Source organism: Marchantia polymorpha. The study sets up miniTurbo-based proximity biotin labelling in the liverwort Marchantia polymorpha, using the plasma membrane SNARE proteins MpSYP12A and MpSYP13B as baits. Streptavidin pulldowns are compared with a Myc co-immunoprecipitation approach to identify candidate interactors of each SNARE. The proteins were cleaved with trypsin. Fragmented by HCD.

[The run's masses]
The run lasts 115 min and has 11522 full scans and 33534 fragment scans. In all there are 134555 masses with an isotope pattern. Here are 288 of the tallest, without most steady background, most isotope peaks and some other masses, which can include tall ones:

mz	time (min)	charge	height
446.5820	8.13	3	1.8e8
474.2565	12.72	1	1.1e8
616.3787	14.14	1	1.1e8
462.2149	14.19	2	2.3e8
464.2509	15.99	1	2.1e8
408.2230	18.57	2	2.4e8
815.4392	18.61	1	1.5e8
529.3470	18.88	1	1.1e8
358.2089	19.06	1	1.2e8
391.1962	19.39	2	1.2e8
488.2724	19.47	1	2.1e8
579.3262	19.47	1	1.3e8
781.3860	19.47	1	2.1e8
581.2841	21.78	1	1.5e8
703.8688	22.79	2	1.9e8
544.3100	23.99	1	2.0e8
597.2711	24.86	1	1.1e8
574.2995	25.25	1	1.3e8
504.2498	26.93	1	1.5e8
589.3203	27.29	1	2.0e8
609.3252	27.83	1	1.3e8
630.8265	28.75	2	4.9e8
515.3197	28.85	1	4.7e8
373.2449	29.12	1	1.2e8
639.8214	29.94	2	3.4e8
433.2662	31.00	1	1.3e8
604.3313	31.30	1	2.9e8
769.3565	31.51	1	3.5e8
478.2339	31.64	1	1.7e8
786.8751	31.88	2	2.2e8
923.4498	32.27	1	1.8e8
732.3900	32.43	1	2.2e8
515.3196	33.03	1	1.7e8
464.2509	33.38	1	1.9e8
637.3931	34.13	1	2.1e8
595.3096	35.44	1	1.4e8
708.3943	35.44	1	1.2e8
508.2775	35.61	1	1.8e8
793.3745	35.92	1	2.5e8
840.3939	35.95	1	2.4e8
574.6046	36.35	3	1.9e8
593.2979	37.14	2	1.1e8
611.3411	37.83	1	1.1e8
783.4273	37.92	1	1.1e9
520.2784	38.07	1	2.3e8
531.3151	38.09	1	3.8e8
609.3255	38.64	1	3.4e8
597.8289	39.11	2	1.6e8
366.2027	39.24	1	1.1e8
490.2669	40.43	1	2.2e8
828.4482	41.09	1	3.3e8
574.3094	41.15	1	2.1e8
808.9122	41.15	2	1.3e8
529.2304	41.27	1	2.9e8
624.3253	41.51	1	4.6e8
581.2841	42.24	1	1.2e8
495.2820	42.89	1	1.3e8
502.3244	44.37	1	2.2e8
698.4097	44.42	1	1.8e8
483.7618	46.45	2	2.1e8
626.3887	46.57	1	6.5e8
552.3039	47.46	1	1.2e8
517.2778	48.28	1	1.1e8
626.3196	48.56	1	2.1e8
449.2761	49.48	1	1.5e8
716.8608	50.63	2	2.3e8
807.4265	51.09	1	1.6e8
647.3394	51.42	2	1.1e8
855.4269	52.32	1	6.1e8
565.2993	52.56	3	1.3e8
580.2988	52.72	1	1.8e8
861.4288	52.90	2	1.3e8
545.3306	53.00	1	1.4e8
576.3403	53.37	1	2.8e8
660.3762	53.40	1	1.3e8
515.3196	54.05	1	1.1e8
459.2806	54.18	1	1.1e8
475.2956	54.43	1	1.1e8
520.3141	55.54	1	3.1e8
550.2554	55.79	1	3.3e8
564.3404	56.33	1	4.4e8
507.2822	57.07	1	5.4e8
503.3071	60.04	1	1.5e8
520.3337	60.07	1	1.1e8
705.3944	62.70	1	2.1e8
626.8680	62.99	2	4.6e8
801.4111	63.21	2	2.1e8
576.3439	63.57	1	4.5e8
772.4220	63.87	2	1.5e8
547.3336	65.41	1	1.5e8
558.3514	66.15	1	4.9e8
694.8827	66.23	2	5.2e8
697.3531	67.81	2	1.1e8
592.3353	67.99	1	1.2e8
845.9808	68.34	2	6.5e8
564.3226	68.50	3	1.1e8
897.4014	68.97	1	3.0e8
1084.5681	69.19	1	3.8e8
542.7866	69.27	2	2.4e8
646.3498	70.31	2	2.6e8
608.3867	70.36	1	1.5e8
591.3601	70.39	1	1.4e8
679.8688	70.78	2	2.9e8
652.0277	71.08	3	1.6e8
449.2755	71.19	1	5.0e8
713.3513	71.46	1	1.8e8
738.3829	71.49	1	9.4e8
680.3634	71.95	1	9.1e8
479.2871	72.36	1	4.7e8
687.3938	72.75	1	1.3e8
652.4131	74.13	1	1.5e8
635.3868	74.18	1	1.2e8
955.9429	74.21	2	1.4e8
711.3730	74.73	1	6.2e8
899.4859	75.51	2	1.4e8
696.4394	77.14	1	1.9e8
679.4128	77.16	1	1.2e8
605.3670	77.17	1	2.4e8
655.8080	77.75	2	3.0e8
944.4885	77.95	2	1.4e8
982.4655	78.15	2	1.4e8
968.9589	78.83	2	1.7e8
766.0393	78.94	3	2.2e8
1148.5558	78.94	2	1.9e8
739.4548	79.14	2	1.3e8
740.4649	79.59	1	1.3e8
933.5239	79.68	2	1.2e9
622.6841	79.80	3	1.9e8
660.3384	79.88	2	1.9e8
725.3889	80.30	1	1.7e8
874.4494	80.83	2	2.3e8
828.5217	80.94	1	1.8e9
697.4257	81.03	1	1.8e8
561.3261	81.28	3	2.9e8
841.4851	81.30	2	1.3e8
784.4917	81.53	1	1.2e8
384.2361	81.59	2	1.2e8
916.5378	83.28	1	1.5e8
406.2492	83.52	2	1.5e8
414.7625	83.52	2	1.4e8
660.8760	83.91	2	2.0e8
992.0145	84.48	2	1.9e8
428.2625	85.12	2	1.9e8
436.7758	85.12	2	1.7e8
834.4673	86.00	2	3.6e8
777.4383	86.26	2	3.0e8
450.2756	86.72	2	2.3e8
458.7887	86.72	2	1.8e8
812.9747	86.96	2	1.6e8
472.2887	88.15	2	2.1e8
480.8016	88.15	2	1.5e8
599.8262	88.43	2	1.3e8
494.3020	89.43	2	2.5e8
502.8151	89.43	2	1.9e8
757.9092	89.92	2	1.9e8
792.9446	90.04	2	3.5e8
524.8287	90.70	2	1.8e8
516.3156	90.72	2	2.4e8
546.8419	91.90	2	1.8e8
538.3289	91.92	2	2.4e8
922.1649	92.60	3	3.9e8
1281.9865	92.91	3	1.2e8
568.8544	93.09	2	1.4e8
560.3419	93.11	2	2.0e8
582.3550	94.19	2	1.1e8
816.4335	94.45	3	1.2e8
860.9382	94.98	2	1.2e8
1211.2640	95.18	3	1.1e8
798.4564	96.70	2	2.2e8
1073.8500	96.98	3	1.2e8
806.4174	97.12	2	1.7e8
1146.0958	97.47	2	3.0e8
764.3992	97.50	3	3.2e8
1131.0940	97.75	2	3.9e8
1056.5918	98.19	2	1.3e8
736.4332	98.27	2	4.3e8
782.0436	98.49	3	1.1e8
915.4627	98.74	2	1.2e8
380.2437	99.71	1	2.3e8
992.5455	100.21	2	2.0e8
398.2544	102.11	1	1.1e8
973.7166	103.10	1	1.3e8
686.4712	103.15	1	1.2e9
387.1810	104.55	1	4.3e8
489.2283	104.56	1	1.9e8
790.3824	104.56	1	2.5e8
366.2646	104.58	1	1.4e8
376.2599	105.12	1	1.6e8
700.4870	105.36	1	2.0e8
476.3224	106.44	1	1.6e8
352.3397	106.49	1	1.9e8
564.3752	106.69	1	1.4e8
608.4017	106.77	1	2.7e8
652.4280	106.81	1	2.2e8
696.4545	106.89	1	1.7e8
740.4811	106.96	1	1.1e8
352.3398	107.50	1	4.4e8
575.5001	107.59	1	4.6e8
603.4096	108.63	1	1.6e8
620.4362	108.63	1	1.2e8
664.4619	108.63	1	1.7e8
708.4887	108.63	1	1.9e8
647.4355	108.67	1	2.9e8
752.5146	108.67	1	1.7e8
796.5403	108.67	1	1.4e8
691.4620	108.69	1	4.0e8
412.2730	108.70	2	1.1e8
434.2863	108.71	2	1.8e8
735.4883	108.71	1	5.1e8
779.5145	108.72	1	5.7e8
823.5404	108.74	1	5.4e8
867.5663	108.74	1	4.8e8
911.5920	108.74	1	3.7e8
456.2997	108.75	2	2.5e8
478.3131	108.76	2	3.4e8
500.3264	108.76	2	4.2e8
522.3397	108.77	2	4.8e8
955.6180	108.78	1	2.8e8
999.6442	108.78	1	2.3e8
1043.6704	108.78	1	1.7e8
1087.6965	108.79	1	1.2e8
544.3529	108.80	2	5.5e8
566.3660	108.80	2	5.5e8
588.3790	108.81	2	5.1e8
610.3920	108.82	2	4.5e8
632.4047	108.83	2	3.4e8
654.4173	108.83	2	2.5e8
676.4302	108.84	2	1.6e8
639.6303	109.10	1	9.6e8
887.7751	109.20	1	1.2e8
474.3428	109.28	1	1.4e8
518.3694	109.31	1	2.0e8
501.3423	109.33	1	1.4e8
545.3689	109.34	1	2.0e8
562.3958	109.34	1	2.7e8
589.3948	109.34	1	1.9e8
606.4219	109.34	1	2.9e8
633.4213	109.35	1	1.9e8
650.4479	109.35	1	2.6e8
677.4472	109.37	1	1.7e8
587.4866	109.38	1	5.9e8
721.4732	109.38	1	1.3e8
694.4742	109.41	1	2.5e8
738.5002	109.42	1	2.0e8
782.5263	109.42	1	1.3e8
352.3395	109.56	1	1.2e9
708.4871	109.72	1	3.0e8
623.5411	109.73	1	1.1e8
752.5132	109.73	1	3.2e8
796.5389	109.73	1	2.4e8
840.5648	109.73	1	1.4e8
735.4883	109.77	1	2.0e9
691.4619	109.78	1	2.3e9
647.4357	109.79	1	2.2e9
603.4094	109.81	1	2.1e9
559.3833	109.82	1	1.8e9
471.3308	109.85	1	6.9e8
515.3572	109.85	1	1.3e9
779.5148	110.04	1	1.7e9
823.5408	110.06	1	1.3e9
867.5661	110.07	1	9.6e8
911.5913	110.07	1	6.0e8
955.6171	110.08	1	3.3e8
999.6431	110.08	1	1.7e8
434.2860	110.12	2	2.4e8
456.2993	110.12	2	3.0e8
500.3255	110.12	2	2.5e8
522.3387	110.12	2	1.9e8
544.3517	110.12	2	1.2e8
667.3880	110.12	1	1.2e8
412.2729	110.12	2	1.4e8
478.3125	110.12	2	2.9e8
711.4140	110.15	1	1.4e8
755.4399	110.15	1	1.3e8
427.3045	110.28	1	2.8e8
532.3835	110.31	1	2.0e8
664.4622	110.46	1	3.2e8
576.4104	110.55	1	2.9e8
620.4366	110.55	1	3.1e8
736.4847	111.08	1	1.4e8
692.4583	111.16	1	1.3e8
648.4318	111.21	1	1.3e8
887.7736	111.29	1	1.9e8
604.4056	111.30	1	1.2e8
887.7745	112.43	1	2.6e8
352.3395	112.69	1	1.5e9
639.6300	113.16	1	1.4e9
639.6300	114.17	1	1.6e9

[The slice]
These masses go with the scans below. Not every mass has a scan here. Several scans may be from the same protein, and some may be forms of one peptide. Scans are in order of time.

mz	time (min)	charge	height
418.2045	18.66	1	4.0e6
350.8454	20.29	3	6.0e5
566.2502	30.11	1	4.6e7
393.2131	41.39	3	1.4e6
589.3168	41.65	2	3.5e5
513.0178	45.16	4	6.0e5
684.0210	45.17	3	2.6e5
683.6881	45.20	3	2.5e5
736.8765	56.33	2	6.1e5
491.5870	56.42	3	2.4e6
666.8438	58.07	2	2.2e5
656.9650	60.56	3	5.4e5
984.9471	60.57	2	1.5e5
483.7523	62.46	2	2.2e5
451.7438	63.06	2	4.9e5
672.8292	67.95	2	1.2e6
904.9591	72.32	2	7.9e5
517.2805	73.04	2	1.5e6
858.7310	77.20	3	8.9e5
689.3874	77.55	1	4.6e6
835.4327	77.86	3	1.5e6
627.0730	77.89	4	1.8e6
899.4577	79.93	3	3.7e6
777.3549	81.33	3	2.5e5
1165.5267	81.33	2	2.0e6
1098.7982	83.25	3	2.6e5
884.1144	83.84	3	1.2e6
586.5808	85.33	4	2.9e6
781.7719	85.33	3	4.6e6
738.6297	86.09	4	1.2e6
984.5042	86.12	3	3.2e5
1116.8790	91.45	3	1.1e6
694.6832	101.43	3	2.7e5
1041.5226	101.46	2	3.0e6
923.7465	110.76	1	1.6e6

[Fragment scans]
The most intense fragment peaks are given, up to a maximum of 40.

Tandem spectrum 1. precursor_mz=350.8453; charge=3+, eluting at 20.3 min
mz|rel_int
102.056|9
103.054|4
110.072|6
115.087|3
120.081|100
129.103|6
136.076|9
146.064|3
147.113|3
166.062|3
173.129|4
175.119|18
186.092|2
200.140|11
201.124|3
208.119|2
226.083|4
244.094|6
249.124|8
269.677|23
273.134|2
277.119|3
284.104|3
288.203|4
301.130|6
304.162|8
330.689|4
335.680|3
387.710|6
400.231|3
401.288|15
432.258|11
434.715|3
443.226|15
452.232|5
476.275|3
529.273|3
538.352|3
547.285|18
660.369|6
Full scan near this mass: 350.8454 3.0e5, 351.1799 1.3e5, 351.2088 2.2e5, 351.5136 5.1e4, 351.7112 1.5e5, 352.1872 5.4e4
Candidates, best first:
1) FENIDKER, confident
Source protein: Large ribosomal subunit protein uL5c (AXG93_3256s1100, A0A176VLP2)
Assigned peaks: imm F = 120.081 | y(1) = 175.119 | y(4) = 547.285 | y(7)-H2O^2+ = 443.226 | y(3) = 432.258 | imm E = 102.056 | y(2) = 304.162 | a(2) = 249.124 | int. EN = 244.094 | y(5) = 660.369 | y(6)^2+ = 387.710 | y(7)^2+ = 452.232 | int. EN-H2O = 226.083 | y(5)^2+ = 330.689 | b(2) = 277.119 | y(4)-H2O = 529.273 | y(3)-NH3^2+ = 208.119

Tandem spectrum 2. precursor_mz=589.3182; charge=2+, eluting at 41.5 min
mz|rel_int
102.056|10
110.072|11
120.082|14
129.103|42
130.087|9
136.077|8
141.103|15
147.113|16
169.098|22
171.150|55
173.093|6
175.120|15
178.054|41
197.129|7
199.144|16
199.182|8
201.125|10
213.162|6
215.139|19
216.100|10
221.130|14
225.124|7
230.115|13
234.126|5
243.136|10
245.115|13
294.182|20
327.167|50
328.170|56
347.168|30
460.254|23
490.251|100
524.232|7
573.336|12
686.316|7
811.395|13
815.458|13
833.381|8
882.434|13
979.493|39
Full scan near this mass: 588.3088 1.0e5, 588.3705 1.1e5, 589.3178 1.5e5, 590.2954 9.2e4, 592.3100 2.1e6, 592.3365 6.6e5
Candidates, best first:
1) VVPAMKEEFK, confident
Source protein: Large ribosomal subunit protein uL5c (AXG93_3256s1100, A0A176VLP2)
Assigned peaks: y(8)^2+ = 490.251 | a(2) = 171.150 | y(1)-H2O = 129.103 | y(8) = 979.493 | y(2) = 294.182 | b(2) = 199.144 | y(1) = 147.113 | imm F = 120.082 | y(6) = 811.395 | y(7) = 882.434 | imm E = 102.056 | y(1)-NH3 = 130.087 | int. PAMKEE = 686.316

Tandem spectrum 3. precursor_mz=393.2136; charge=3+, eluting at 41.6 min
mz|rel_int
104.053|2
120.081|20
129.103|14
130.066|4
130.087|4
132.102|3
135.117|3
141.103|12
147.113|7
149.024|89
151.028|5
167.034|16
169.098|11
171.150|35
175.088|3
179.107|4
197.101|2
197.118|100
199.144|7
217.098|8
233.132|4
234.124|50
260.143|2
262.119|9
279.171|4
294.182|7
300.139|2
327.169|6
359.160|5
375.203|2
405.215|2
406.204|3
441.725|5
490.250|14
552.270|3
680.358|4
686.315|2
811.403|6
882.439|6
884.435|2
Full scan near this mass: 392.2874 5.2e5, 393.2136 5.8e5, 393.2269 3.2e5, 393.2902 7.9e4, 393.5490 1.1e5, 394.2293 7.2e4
The same neutral mass as scan 2, at another charge and at about the same time. Shared peaks include that scan's b(2), y(1), y(2), y(6), y(7) and y(8)^2+.
Candidates, best first:
1) VVPAMKEEFK, confident
Source protein: Large ribosomal subunit protein uL5c (AXG93_3256s1100, A0A176VLP2)
Assigned peaks: a(2) = 171.150 | imm F = 120.081 | y(1)-H2O = 129.103 | y(8)^2+ = 490.250 | y(2) = 294.182 | b(2) = 199.144 | y(1) = 147.113 | y(7) = 882.439 | y(6) = 811.403 | y(8)^3+ = 327.169 | y(7)^2+ = 441.725 | y(1)-NH3 = 130.087 | y(5) = 680.358 | y(4) = 552.270 | y(6)^2+ = 406.204 | imm M = 104.053 | int. PAM = 300.139 | int. PAMKEE = 686.315 | y(3)-H2O = 405.215

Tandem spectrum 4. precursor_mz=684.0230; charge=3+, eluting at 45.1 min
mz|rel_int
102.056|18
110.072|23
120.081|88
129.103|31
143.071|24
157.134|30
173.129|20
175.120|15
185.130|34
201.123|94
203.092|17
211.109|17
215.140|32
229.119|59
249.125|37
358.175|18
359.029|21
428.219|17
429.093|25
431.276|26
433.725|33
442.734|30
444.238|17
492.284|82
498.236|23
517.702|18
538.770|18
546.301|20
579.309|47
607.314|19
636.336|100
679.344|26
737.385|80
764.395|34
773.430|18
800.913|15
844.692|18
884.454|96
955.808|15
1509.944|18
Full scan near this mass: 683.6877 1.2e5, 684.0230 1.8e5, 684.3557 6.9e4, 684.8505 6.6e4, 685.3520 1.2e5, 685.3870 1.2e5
Candidates, best first:
1) ALEHAGLGGENLNQVDKQR at M+1, probable
Source protein: 3-oxoacyl-[acyl-carrier-protein] synthase I, chloroplastic (AXG93_1200s1550, A0A176WKY2)
Assigned peaks: b(2) = 185.130 | y(14)^2+ = 764.395 | a(2) = 157.134 | y(3) = 431.276 | y(12)^2+ = 679.344 | imm H = 110.072 | y(4) = 546.301 | y(6) = 773.430 | imm E = 102.056 | y(7)^2+ = 444.238 | y(1) = 175.120

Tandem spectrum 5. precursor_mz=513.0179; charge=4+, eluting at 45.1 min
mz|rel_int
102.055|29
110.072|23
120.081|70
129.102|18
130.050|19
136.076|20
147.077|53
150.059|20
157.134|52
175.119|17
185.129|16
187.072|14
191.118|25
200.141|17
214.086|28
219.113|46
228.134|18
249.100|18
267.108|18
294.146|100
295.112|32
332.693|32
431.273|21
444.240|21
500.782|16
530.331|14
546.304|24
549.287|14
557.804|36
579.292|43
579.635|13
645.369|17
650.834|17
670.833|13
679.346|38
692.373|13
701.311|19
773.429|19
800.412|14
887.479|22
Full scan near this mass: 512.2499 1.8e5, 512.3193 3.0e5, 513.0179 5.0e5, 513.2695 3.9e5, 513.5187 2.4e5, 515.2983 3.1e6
Candidates, best first:
1) ALEHAGLGGENLNQVDKQR, confident
Source protein: 3-oxoacyl-[acyl-carrier-protein] synthase I, chloroplastic (AXG93_1200s1550, A0A176WKY2)
Assigned peaks: a(2) = 157.134 | b(6) = 579.292 | y(12)^2+ = 679.346 | y(9)^2+ = 557.804 | imm E = 102.055 | y(4) = 546.304 | imm H = 110.072 | y(7) = 887.479 | y(7)^2+ = 444.240 | y(3) = 431.273 | y(6) = 773.429 | int. GLG = 228.134 | y(1) = 175.119 | y(5) = 645.369 | y(11)^2+ = 650.834 | y(8)^2+ = 500.782 | b(2) = 185.129 | y(9)-NH3^2+ = 549.287 | y(12)-NH3^2+ = 670.833 | b(7) = 692.373

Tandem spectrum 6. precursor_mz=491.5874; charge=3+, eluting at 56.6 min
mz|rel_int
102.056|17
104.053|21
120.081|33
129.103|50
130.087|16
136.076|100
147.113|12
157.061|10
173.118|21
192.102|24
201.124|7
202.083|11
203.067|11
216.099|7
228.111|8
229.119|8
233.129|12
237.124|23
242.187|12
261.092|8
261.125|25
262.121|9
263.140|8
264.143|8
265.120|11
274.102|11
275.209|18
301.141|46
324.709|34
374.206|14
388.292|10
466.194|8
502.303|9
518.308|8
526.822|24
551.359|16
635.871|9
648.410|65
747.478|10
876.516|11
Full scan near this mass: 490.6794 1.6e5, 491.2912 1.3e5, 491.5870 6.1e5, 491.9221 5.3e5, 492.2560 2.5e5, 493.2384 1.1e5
Candidates, best first:
1) YTNSMEVPYLKK, confident
Source protein: Large ribosomal subunit protein uL5c (AXG93_3256s1100, A0A176VLP2)
Assigned peaks: imm Y = 136.076 | y(5) = 648.410 | y(1)-H2O = 129.103 | y(5)^2+ = 324.709 | int. PY = 261.125 | a(2) = 237.124 | imm M = 104.053 | y(2) = 275.209 | imm E = 102.056 | y(4) = 551.359 | y(1)-NH3 = 130.087 | int. PYL = 374.206 | y(1) = 147.113 | int. LK = 242.187 | int. PY-CO = 233.129 | y(7) = 876.516 | int. NS = 202.083 | b(2) = 265.120 | y(6) = 747.478 | y(3) = 388.292 | int. PYLK = 502.303 | int. ME = 261.092 | b(4) = 466.194 | int. EV = 229.119 | int. TN = 216.099 | int. EV-CO = 201.124

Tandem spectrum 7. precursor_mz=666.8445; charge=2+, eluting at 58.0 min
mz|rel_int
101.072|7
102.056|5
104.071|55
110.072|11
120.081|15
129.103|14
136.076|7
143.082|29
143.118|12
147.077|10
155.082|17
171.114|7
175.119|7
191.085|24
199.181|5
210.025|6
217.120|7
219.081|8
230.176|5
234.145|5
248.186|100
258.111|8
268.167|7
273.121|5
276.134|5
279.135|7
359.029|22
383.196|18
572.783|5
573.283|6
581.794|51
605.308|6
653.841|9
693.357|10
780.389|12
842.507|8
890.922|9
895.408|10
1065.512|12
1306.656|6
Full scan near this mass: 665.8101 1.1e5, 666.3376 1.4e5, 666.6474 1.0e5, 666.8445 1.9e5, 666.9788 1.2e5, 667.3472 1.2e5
Candidates, best first:
1) AVPGLDSPSFQSK, confident
Source protein: Remorin C-terminal domain-containing protein (MARPO_0109s0057, A0A2R6WCS5)
Assigned peaks: y(11)^2+ = 581.794 | int. PGLD = 383.196 | imm F = 120.081 | y(1)-H2O = 129.103 | y(10) = 1065.512 | a(2) = 143.118 | y(7) = 780.389 | y(8) = 895.408 | y(6) = 693.357 | b(3) = 268.167 | imm Q = 101.072 | y(2)-NH3 = 217.120 | b(2) = 171.114 | y(11)-NH3^2+ = 573.283 | y(2) = 234.145 | y(11)-H2O^2+ = 572.783

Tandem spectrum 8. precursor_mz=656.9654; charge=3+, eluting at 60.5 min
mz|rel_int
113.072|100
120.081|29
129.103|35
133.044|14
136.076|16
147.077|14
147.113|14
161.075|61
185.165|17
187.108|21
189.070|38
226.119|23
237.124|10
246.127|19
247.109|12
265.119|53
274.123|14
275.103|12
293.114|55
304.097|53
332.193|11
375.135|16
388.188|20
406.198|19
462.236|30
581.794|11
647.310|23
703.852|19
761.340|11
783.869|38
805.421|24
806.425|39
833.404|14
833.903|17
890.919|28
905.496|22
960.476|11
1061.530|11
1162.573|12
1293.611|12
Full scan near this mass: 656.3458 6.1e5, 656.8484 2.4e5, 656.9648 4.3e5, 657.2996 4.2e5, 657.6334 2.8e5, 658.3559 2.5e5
Candidates, best first:
1) GMDVC(+57.02)IMTTAKNDAEGQK, confident
Source protein: Large ribosomal subunit protein uL5c (AXG93_3256s1100, A0A176VLP2)
Assigned peaks: a(2) = 161.075 | b(3) = 304.097 | y(14)^2+ = 783.869 | b(2) = 189.070 | y(1)-H2O = 129.103 | y(16)^2+ = 890.919 | y(13)^2+ = 703.852 | y(15)^2+ isotope = 833.903 | int. DVC(+57.02) = 375.135 | y(1) = 147.113 | y(15)^2+ = 833.404 | imm C(cam) = 133.044 | y(12) = 1293.611 | y(11) = 1162.573 | y(9) = 960.476 | y(3) = 332.193 | y(7) = 761.340 | y(10) = 1061.530 | y(11)^2+ = 581.794

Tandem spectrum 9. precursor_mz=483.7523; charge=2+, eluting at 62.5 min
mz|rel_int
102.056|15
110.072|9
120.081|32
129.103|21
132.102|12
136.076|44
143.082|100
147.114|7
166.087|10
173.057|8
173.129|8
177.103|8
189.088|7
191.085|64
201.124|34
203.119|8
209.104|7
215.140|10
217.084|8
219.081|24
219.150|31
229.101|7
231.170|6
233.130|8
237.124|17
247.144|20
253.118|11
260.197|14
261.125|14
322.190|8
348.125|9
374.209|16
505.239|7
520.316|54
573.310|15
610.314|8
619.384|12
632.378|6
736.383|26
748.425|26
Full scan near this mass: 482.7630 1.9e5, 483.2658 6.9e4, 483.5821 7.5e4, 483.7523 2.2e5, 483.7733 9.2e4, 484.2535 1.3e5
Candidates, best first:
1) SMEVPYLK, confident
Source protein: Large ribosomal subunit protein uL5c (AXG93_3256s1100, A0A176VLP2)
Assigned peaks: a(2) = 191.085 | y(4) = 520.316 | imm Y = 136.076 | y(6) = 748.425 | b(2) = 219.081 | y(1)-H2O = 129.103 | int. PYL = 374.209 | imm E = 102.056 | y(2) = 260.197 | y(5) = 619.384 | b(3) = 348.125 | y(1) = 147.114

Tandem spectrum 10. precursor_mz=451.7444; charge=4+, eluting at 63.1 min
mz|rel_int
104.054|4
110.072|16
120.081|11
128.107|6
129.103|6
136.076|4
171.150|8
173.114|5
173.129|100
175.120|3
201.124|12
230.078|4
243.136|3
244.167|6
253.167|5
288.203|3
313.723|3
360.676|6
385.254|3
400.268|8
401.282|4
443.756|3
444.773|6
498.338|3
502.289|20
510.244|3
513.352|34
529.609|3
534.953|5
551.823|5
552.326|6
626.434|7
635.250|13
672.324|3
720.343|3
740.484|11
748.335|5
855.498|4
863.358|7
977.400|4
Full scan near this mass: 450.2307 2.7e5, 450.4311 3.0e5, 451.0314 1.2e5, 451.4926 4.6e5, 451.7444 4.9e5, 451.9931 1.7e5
Candidates, best first:
1) SLDGPHGGNLDNLLRPK at M+1, probable
Source protein: Remorin C-terminal domain-containing protein (MARPO_0109s0057, A0A2R6WCS5)
Assigned peaks: a(2) = 173.129 | y(4) = 513.352 | imm H = 110.072 | b(2) = 201.124 | y(6) = 740.484 | y(3) = 400.268 | y(5) = 626.434 | y(1)-H2O = 129.103 | y(2) = 244.167 | y(15)^3+ = 534.953 | y(7) = 855.498 | int. DN = 230.078 | y(5)^2+ = 313.723

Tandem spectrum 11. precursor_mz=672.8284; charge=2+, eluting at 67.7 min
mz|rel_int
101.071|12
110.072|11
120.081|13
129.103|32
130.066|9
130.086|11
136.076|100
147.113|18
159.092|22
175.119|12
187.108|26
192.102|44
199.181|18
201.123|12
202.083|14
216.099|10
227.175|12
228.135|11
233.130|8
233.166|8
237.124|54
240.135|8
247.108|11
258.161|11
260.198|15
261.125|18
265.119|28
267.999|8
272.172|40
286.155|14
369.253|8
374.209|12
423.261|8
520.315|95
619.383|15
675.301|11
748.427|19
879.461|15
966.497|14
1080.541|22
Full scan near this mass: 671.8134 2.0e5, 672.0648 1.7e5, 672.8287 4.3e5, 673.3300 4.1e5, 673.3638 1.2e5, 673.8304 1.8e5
Compared with scan 6, the neutral mass is about 128.10 Da lighter. Recurring here: scan 6's b(2) and y(1). Moved by the same mass: that scan's y(3) to 260.198 (y(2) here), y(4) to 423.261 (y(3) here), y(5) to 520.315 (y(4) here), y(6) to 619.383 (y(5) here), y(7) to 748.427 (y(6) here).
Candidates, best first:
1) YTNSMEVPYLK, confident
Source protein: Large ribosomal subunit protein uL5c (AXG93_3256s1100, A0A176VLP2)
Assigned peaks: imm Y = 136.076 | y(4) = 520.315 | a(2) = 237.124 | y(1)-H2O = 129.103 | b(2) = 265.119 | y(9) = 1080.541 | y(6) = 748.427 | y(1) = 147.113 | int. PY = 261.125 | y(7) = 879.461 | y(2) = 260.198 | y(5) = 619.383 | y(8) = 966.497 | int. NS = 202.083 | int. PYL = 374.209 | b(2)-H2O = 247.108 | y(1)-NH3 = 130.086 | int. TN = 216.099 | y(3) = 423.261 | int. PY-CO = 233.130

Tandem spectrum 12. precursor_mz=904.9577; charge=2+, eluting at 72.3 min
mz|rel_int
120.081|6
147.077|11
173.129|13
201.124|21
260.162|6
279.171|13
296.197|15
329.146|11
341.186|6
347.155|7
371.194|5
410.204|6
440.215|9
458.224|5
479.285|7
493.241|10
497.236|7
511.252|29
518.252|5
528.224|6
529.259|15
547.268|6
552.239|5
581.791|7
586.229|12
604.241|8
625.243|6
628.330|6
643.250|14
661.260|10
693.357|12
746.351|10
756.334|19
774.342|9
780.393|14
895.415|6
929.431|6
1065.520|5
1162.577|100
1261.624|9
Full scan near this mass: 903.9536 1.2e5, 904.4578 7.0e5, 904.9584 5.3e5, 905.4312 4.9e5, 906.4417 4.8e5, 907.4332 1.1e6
Candidates, best first:
1) SISTSAVPGLDSPSFQSK at M+1, probable
Source protein: Remorin C-terminal domain-containing protein (MARPO_0109s0057, A0A2R6WCS5)
Assigned peaks: y(11) = 1162.577 | b(2) = 201.124 | b(6)-H2O = 529.259 | y(7) = 780.393 | a(2) = 173.129 | y(6) = 693.357 | y(11)^2+ = 581.791 | int. STSA = 347.155 | imm F = 120.081 | b(7)-H2O = 628.330 | b(6) = 547.268 | y(8) = 895.415 | a(3) = 260.162 | b(4)-H2O = 371.194 | y(10) = 1065.520 | b(5)-H2O = 458.224

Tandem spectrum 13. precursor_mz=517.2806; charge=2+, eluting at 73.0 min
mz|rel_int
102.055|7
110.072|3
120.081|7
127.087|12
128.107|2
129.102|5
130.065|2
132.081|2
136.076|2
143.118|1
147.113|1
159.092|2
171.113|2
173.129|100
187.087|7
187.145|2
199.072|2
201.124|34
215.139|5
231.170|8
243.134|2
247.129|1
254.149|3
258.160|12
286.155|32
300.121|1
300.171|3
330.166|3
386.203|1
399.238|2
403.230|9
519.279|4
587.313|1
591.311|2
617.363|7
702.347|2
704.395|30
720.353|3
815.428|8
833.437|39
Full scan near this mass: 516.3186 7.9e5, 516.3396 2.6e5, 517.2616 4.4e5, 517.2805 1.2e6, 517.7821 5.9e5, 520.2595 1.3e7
Candidates, best first:
1) SLESTIRDL, confident
Source protein: Large ribosomal subunit protein uL5c (AXG93_3256s1100, A0A176VLP2)
Assigned peaks: a(2) = 173.129 | y(7) = 833.437 | b(2) = 201.124 | y(6) = 704.395 | y(3) = 403.230 | y(7)-H2O = 815.428 | y(5) = 617.363 | imm E = 102.055 | int. TI = 215.139 | b(3) = 330.166 | int. TI-CO = 187.145 | int. LE = 243.134 | y(3)-NH3 = 386.203 | y(2) = 247.129

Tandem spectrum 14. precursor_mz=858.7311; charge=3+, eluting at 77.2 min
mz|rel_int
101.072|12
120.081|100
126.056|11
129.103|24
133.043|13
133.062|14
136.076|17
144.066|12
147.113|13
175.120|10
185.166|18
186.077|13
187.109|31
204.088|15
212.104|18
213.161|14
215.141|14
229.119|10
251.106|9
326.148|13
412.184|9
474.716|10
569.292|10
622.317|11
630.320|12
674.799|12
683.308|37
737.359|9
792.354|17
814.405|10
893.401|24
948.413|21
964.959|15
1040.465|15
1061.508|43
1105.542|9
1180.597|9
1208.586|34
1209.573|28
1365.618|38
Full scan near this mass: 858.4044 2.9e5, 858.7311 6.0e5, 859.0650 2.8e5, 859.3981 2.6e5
Candidates, best first:
1) SRTVADGTC(+57.02)LFPNNFTGC(+57.02)EDLAK at M+1, probable
Source protein: Photosystem I reaction center subunit N, chloroplastic (AXG93_2779s1190, A0A176W4N1)
Assigned peaks: imm F = 120.081 | b(10) = 1061.508 | y(12) = 1365.618 | y(12)^2+ = 683.308 | b(11) = 1208.586 | y(1)-H2O = 129.103 | y(8) = 893.401 | b(9) = 948.413 | int. PN = 212.104 | y(7) = 792.354 | y(9) = 1040.465 | int. PNN = 326.148 | y(1) = 147.113 | imm C(cam) = 133.043 | b(6) = 630.320 | y(12)-NH3^2+ = 674.799 | b(9)^2+ = 474.716 | int. DL = 229.119

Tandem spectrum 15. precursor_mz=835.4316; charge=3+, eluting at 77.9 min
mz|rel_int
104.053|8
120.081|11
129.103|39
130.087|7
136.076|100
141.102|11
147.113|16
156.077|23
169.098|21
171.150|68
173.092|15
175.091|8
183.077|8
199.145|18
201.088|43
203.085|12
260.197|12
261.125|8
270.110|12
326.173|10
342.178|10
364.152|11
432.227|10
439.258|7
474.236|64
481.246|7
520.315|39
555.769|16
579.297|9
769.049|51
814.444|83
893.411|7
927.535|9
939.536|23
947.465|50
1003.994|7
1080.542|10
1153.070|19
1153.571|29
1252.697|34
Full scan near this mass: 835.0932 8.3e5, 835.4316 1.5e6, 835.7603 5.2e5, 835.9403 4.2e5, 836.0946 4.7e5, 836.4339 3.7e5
Candidates, best first:
1) VVPAMKEEFKYTNSMEVPYLK at M+1, probable
Source protein: Large ribosomal subunit protein uL5c (AXG93_3256s1100, A0A176VLP2)
Assigned peaks: imm Y = 136.076 | a(2) = 171.150 | y(19)^3+ = 769.049 | y(1)-H2O = 129.103 | y(4) = 520.315 | y(19)^2+ isotope = 1153.571 | y(19)^2+ = 1153.070 | b(2) = 199.145 | y(1) = 147.113 | y(2) = 260.197 | imm F = 120.081 | int. EVP = 326.173 | y(9) = 1080.542 | imm M = 104.053 | y(1)-NH3 = 130.087

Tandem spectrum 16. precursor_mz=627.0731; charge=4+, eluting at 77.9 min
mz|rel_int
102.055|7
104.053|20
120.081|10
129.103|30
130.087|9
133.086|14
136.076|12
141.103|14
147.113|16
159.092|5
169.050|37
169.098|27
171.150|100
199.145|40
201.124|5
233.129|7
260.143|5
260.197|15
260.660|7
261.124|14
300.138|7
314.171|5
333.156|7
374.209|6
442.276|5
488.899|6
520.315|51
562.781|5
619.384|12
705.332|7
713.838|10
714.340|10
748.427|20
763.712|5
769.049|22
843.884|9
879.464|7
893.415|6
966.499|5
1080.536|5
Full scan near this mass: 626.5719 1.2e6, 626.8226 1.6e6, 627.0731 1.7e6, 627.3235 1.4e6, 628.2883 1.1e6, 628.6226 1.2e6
Candidates, best first:
1) VVPAMKEEFKYTNSMEVPYLK at M+2, probable
Source protein: Large ribosomal subunit protein uL5c (AXG93_3256s1100, A0A176VLP2)
Assigned peaks: a(2) = 171.150 | y(4) = 520.315 | b(2) = 199.145 | y(1)-H2O = 129.103 | int. PA = 169.098 | y(19)^3+ = 769.049 | imm M = 104.053 | y(6) = 748.427 | y(1) = 147.113 | y(2) = 260.197 | int. PA-CO = 141.103 | int. PY = 261.124 | imm Y = 136.076 | y(5) = 619.384 | imm F = 120.081 | y(1)-NH3 = 130.087 | int. PAM = 300.138 | y(4)^2+ = 260.660 | imm E = 102.055 | int. PY-CO = 233.129 | y(7) = 879.464 | int. PYL = 374.209 | y(8) = 966.499 | y(9) = 1080.536 | int. MK = 260.143

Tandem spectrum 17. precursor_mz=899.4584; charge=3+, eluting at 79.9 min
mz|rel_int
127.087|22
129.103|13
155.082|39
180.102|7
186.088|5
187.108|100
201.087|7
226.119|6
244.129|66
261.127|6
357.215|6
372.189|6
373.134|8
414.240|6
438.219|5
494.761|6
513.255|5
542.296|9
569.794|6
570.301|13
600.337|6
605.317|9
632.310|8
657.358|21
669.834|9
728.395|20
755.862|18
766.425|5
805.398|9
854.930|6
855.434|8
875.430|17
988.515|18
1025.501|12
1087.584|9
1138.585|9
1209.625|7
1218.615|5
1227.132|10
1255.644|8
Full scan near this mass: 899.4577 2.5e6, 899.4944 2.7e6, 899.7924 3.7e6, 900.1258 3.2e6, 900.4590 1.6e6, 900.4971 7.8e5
Candidates, best first:
1) VVRSQEEINAHSVC(+57.02)VSNIHFAATK, possible
Source protein: RRM domain-containing protein (AXG93_2022s1090, A0A176VXL6), if the peptide is right
Assigned peaks: y(4)-NH3^2+ = 187.108 | int. AAT = 244.129 | y(9) = 988.515 | y(1)-H2O = 129.103 | y(10) = 1087.584 | b(14)^2+ = 805.398 | b(15)^2+ isotope = 855.434 | y(9)^2+ = 494.761 | b(15)^2+ = 854.930 | int. AAT-H2O = 226.119

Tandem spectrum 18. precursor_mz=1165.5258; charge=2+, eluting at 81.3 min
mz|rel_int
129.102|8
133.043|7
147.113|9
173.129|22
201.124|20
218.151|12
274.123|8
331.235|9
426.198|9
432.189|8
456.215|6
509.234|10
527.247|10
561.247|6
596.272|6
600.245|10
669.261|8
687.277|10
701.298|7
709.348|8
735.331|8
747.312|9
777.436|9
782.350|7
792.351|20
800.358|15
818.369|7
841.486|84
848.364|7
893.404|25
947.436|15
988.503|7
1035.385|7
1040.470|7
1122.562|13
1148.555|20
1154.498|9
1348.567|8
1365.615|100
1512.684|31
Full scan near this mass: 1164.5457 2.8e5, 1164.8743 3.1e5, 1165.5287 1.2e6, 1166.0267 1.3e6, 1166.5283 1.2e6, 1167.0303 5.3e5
Candidates, best first:
1) TVADGTC(+57.02)LFPNNFTGC(+57.02)EDLAK, confident
Source protein: Photosystem I reaction center subunit N, chloroplastic (AXG93_2779s1190, A0A176W4N1)
Assigned peaks: y(12) = 1365.615 | y(13) = 1512.684 | y(8) = 893.404 | a(2) = 173.129 | y(7) = 792.351 | b(2) = 201.124 | b(8)-H2O = 800.358 | b(9)-H2O = 947.436 | y(2) = 218.151 | b(6)-H2O = 527.247 | b(7)-H2O = 687.277 | y(3) = 331.235 | b(5)-H2O = 426.198 | y(10) = 1154.498 | y(1) = 147.113 | y(12)-NH3 = 1348.567 | y(6) = 735.331 | int. C(+57.02)L = 274.123 | y(1)-H2O = 129.102 | int. GTC(+57.02)L = 432.189 | y(9) = 1040.470 | b(8) = 818.369 | imm C(cam) = 133.043

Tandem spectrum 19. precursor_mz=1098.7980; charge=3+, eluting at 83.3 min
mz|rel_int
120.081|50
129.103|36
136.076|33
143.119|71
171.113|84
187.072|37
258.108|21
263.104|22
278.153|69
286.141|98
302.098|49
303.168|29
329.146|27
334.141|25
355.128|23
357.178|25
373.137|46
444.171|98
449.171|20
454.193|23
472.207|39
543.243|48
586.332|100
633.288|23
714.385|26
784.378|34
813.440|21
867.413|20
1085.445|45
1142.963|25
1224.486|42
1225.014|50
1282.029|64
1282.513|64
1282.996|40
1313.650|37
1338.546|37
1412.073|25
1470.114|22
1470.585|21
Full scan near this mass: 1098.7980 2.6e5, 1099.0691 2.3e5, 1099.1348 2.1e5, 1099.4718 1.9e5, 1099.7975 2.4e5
Candidates, best first:
1) VADADFLDYDSNYDSVSNSSFDFNRGDMK, probable
Source protein: Remorin C-terminal domain-containing protein (MARPO_0109s0057, A0A2R6WCS5)
Assigned peaks: b(3) = 286.141 | b(2) = 171.113 | a(2) = 143.119 | y(2) = 278.153 | y(22)^2+ = 1282.029 | imm F = 120.081 | int. DAD = 302.098 | int. ADAD = 373.137 | y(19)^2+ = 1085.445 | y(21)^2+ = 1224.486 | b(5) = 472.207 | int. AD = 187.072 | y(23)^2+ = 1338.546 | y(1)-H2O = 129.103 | imm Y = 136.076 | int. ADF = 334.141 | b(4) = 357.178 | y(24)^2+ = 1412.073 | y(20)^2+ = 1142.963 | b(5)-H2O = 454.193 | int. DF = 263.104 | int. ADA = 258.108 | y(7) = 867.413

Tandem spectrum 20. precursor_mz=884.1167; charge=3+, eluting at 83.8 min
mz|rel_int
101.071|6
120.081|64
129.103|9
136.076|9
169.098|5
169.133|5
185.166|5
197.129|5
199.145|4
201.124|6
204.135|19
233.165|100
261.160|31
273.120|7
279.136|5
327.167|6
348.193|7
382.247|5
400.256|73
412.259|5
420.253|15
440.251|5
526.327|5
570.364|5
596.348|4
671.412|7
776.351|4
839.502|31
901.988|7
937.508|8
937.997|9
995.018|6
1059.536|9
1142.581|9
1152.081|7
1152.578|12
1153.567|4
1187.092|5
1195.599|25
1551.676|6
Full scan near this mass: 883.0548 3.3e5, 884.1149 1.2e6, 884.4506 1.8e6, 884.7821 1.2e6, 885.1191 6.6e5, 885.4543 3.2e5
Candidates, best first:
1) FISGQEDAGNNRFDFLPATGIPVGK, confident
Source protein: Remorin C-terminal domain-containing protein (MARPO_0109s0057, A0A2R6WCS5)
Assigned peaks: a(2) = 233.165 | y(4) = 400.256 | imm F = 120.081 | y(9) = 839.502 | b(2) = 261.160 | y(23)^2+ = 1195.599 | y(2) = 204.135 | y(9)^2+ = 420.253 | y(22)^2+ isotope = 1152.578 | y(1)-H2O = 129.103 | y(20)^2+ = 1059.536 | y(18)^2+ = 937.508 | y(22)^2+ = 1152.081 | y(7) = 671.412 | int. SGQ = 273.120 | b(3) = 348.193 | y(17)^2+ = 901.988 | y(19)^2+ = 995.018 | b(14) = 1551.676 | imm Q = 101.071 | int. PATG = 327.167 | int. IS = 201.124 | y(6) = 570.364 | int. PV-CO = 169.133 | int. PATGI = 440.251 | y(23)-NH3^2+ = 1187.092 | int. PV = 197.129 | int. PA = 169.098 | y(4)-H2O = 382.247 | b(14)^2+ = 776.351

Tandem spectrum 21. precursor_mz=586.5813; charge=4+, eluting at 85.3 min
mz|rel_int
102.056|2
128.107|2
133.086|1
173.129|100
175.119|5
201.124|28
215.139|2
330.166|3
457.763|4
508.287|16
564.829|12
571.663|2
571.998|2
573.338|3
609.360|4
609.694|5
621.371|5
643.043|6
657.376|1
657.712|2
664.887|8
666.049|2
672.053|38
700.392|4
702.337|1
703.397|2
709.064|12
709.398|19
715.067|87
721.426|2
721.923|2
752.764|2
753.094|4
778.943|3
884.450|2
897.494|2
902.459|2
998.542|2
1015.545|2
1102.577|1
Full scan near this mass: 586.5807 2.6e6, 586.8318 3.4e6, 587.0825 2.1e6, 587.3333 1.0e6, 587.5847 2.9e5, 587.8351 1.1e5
Candidates, best first:
1) SLESTIRDLSLITGQRPVTTR, confident
Source protein: Large ribosomal subunit protein uL5c (AXG93_3256s1100, A0A176VLP2)
Assigned peaks: a(2) = 173.129 | y(19)^3+ = 715.067 | y(18)^3+ = 672.053 | b(2) = 201.124 | y(9)^2+ = 508.287 | y(10)^2+ = 564.829 | y(17)^3+ = 643.043 | y(11)^2+ = 621.371 | y(1) = 175.119 | y(16)^3+ isotope = 609.694 | y(8)^2+ = 457.763 | y(20)^3+ isotope = 753.094 | y(16)^3+ = 609.360 | y(5) = 573.338 | y(14)^2+ = 778.943 | b(3) = 330.166 | b(8) = 902.459 | y(9)-NH3 = 998.542 | y(15)^3+ isotope = 571.998 | int. TI = 215.139 | y(20)^3+ = 752.764 | y(13)^2+ isotope = 721.923 | imm E = 102.056 | y(15)^3+ = 571.663 | y(13)^2+ = 721.426 | b(9) = 1015.545 | y(8)-NH3 = 897.494 | b(8)-H2O = 884.450 | b(10) = 1102.577

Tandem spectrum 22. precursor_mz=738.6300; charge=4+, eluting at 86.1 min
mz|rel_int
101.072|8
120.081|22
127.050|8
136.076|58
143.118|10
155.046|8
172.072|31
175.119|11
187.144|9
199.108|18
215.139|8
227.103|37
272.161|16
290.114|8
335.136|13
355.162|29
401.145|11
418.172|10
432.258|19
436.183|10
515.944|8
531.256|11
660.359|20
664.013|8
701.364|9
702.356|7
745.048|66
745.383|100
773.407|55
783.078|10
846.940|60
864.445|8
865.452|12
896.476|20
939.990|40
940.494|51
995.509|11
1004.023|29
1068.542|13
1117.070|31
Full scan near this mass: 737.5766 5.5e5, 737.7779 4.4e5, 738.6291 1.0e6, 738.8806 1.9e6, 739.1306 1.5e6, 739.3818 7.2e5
Candidates, best first:
1) GNYTLGLPEQSVFPEIRFENIDKER, confident
Source protein: Large ribosomal subunit protein uL5c (AXG93_3256s1100, A0A176VLP2)
Assigned peaks: y(18)^3+ isotope = 745.383 | y(18)^3+ = 745.048 | y(13)^2+ = 846.940 | imm Y = 136.076 | y(12)^2+ = 773.407 | y(15)^2+ isotope = 940.494 | y(15)^2+ = 939.990 | int. PE = 227.103 | y(18)^2+ = 1117.070 | b(2) = 172.072 | y(16)^2+ = 1004.023 | int. PEQ = 355.162 | imm F = 120.081 | y(14)^2+ = 896.476 | y(3) = 432.258 | int. PE-CO = 199.108 | int. TLG = 272.161 | y(17)^2+ = 1068.542 | b(3) = 335.136 | b(5)-H2O = 531.256 | y(1) = 175.119 | y(16)-NH3^2+ = 995.509 | b(4)-H2O = 418.172 | b(4) = 436.183 | int. TL-CO = 187.144 | b(7)-H2O = 701.364 | b(2)-NH3 = 155.046 | y(12)^3+ = 515.944 | int. TL = 215.139 | imm Q = 101.072

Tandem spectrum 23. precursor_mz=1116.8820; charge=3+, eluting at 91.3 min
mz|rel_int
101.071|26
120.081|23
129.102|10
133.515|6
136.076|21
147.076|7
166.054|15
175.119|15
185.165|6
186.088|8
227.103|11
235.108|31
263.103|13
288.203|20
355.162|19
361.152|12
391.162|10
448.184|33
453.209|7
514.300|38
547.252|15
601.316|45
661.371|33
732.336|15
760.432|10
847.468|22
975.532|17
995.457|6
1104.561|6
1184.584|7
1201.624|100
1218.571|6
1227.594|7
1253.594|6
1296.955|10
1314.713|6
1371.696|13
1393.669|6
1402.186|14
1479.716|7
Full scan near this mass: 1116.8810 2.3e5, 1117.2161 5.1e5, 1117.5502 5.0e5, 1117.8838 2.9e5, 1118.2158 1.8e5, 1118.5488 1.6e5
Candidates, best first:
1) DFQGVNAYSFDGKGNYTLGLPEQSVFPEIR, confident
Source protein: Large ribosomal subunit protein uL5c (AXG93_3256s1100, A0A176VLP2)
Assigned peaks: y(10) = 1201.624 | y(10)^2+ = 601.316 | y(4) = 514.300 | b(4) = 448.184 | y(5) = 661.371 | a(2) = 235.108 | imm Q = 101.071 | imm F = 120.081 | y(7) = 847.468 | imm Y = 136.076 | y(2) = 288.203 | int. PEQ = 355.162 | y(8) = 975.532 | y(1) = 175.119 | b(7) = 732.336 | b(5) = 547.252 | b(2) = 263.103 | int. PE = 227.103 | b(3) = 391.162 | y(6) = 760.432 | int. QG = 186.088 | y(10)-NH3 = 1184.584 | y(11) = 1314.713 | y(9) = 1104.561

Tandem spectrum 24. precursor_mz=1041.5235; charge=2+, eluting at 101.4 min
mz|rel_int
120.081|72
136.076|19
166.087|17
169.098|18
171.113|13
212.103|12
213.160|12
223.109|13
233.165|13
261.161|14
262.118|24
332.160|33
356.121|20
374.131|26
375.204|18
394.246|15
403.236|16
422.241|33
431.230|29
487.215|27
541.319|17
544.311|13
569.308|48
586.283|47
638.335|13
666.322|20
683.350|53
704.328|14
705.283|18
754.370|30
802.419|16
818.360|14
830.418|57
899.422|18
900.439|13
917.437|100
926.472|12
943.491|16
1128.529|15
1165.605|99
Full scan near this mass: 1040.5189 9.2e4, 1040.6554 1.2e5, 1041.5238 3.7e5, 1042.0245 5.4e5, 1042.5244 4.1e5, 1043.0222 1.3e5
Candidates, best first:
1) VLGGSGDPAYPGGPLFNFLGF, probable
Source protein: Chlorophyll a-b binding protein, chloroplastic (AXG93_948s1250, A0A176VHT1)
Assigned peaks: b(10) = 917.437 | y(11) = 1165.605 | imm F = 120.081 | int. PGGPLF = 569.308 | b(7) = 586.283 | int. PAY = 332.160 | int. PGGPL = 422.241 | b(9) = 754.370 | int. FN = 262.118 | imm Y = 136.076 | int. PA = 169.098 | b(10)-H2O = 899.422 | int. LFN = 375.204 | y(1) = 166.087 | b(13) = 1128.529 | int. LF = 261.161 | y(2) = 223.109 | int. LG = 171.113 | int. LF-CO = 233.165 | b(2) = 213.160 | int. PGG = 212.103

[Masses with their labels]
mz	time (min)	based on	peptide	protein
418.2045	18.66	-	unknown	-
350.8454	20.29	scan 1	FENIDKER	Large ribosomal subunit protein uL5c (A0A176VLP2)
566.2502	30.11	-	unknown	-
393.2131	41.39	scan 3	VVPAMKEEFK	Large ribosomal subunit protein uL5c (A0A176VLP2)
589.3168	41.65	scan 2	VVPAMKEEFK	Large ribosomal subunit protein uL5c (A0A176VLP2)
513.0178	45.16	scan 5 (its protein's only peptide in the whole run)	ALEHAGLGGENLNQVDKQR	3-oxoacyl-[acyl-carrier-protein] synthase I, chloroplastic (A0A176WKY2) (rests on one peptide)
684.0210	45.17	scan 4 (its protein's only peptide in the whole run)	ALEHAGLGGENLNQVDKQR at M+1	3-oxoacyl-[acyl-carrier-protein] synthase I, chloroplastic (A0A176WKY2) (rests on one peptide)
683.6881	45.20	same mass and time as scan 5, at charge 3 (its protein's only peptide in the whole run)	ALEHAGLGGENLNQVDKQR	3-oxoacyl-[acyl-carrier-protein] synthase I, chloroplastic (A0A176WKY2) (rests on one peptide)
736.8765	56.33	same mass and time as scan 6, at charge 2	YTNSMEVPYLKK	Large ribosomal subunit protein uL5c (A0A176VLP2)
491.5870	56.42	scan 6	YTNSMEVPYLKK	Large ribosomal subunit protein uL5c (A0A176VLP2)
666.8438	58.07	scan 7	AVPGLDSPSFQSK	Remorin C-terminal domain-containing protein (A0A2R6WCS5)
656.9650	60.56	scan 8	GMDVC(+57.02)IMTTAKNDAEGQK	Large ribosomal subunit protein uL5c (A0A176VLP2)
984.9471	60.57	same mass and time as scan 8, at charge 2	GMDVC(+57.02)IMTTAKNDAEGQK	Large ribosomal subunit protein uL5c (A0A176VLP2)
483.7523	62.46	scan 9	SMEVPYLK	Large ribosomal subunit protein uL5c (A0A176VLP2)
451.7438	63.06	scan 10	SLDGPHGGNLDNLLRPK at M+1	Remorin C-terminal domain-containing protein (A0A2R6WCS5)
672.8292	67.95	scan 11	YTNSMEVPYLK	Large ribosomal subunit protein uL5c (A0A176VLP2)
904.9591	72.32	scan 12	SISTSAVPGLDSPSFQSK at M+1	Remorin C-terminal domain-containing protein (A0A2R6WCS5)
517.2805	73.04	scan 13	SLESTIRDL	Large ribosomal subunit protein uL5c (A0A176VLP2)
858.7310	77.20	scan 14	SRTVADGTC(+57.02)LFPNNFTGC(+57.02)EDLAK at M+1	Photosystem I reaction center subunit N, chloroplastic (A0A176W4N1)
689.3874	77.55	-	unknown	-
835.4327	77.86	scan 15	VVPAMKEEFKYTNSMEVPYLK at M+1	Large ribosomal subunit protein uL5c (A0A176VLP2)
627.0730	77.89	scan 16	VVPAMKEEFKYTNSMEVPYLK at M+2	Large ribosomal subunit protein uL5c (A0A176VLP2)
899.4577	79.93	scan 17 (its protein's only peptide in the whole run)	VVRSQEEINAHSVC(+57.02)VSNIHFAATK (uncertain)	RRM domain-containing protein (A0A176VXL6), if the peptide is right (rests on one peptide)
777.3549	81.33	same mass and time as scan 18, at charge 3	TVADGTC(+57.02)LFPNNFTGC(+57.02)EDLAK	Photosystem I reaction center subunit N, chloroplastic (A0A176W4N1)
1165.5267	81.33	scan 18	TVADGTC(+57.02)LFPNNFTGC(+57.02)EDLAK	Photosystem I reaction center subunit N, chloroplastic (A0A176W4N1)
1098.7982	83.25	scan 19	VADADFLDYDSNYDSVSNSSFDFNRGDMK	Remorin C-terminal domain-containing protein (A0A2R6WCS5)
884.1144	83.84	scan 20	FISGQEDAGNNRFDFLPATGIPVGK	Remorin C-terminal domain-containing protein (A0A2R6WCS5)
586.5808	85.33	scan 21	SLESTIRDLSLITGQRPVTTR	Large ribosomal subunit protein uL5c (A0A176VLP2)
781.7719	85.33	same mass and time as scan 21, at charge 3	SLESTIRDLSLITGQRPVTTR	Large ribosomal subunit protein uL5c (A0A176VLP2)
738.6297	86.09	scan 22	GNYTLGLPEQSVFPEIRFENIDKER	Large ribosomal subunit protein uL5c (A0A176VLP2)
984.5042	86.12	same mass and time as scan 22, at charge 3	GNYTLGLPEQSVFPEIRFENIDKER	Large ribosomal subunit protein uL5c (A0A176VLP2)
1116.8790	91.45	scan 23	DFQGVNAYSFDGKGNYTLGLPEQSVFPEIR	Large ribosomal subunit protein uL5c (A0A176VLP2)
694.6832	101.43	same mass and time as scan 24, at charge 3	VLGGSGDPAYPGGPLFNFLGF	Chlorophyll a-b binding protein, chloroplastic (A0A176VHT1)
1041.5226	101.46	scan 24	VLGGSGDPAYPGGPLFNFLGF	Chlorophyll a-b binding protein, chloroplastic (A0A176VHT1)
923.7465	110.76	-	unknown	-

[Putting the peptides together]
- Scans 1, 2, 3, 6, 8, 9, 11, 13, 15, 16, 21, 22 and 23: 11 peptides of Large ribosomal subunit protein uL5c (AXG93_3256s1100, A0A176VLP2). These scans cover residues 96-117, 133-153 and 197-252 of its 287 residues.
- Scans 7, 10, 12, 19 and 20: 5 peptides of Remorin C-terminal domain-containing protein (MARPO_0109s0057, A0A2R6WCS5). These scans cover residues 173-189, 211-228, 388-416 and 536-560 of its 873 residues.
- Scans 14 and 18: 2 peptides of Photosystem I reaction center subunit N, chloroplastic (AXG93_2779s1190, A0A176W4N1). These scans cover residues 110-132 of its 165 residues.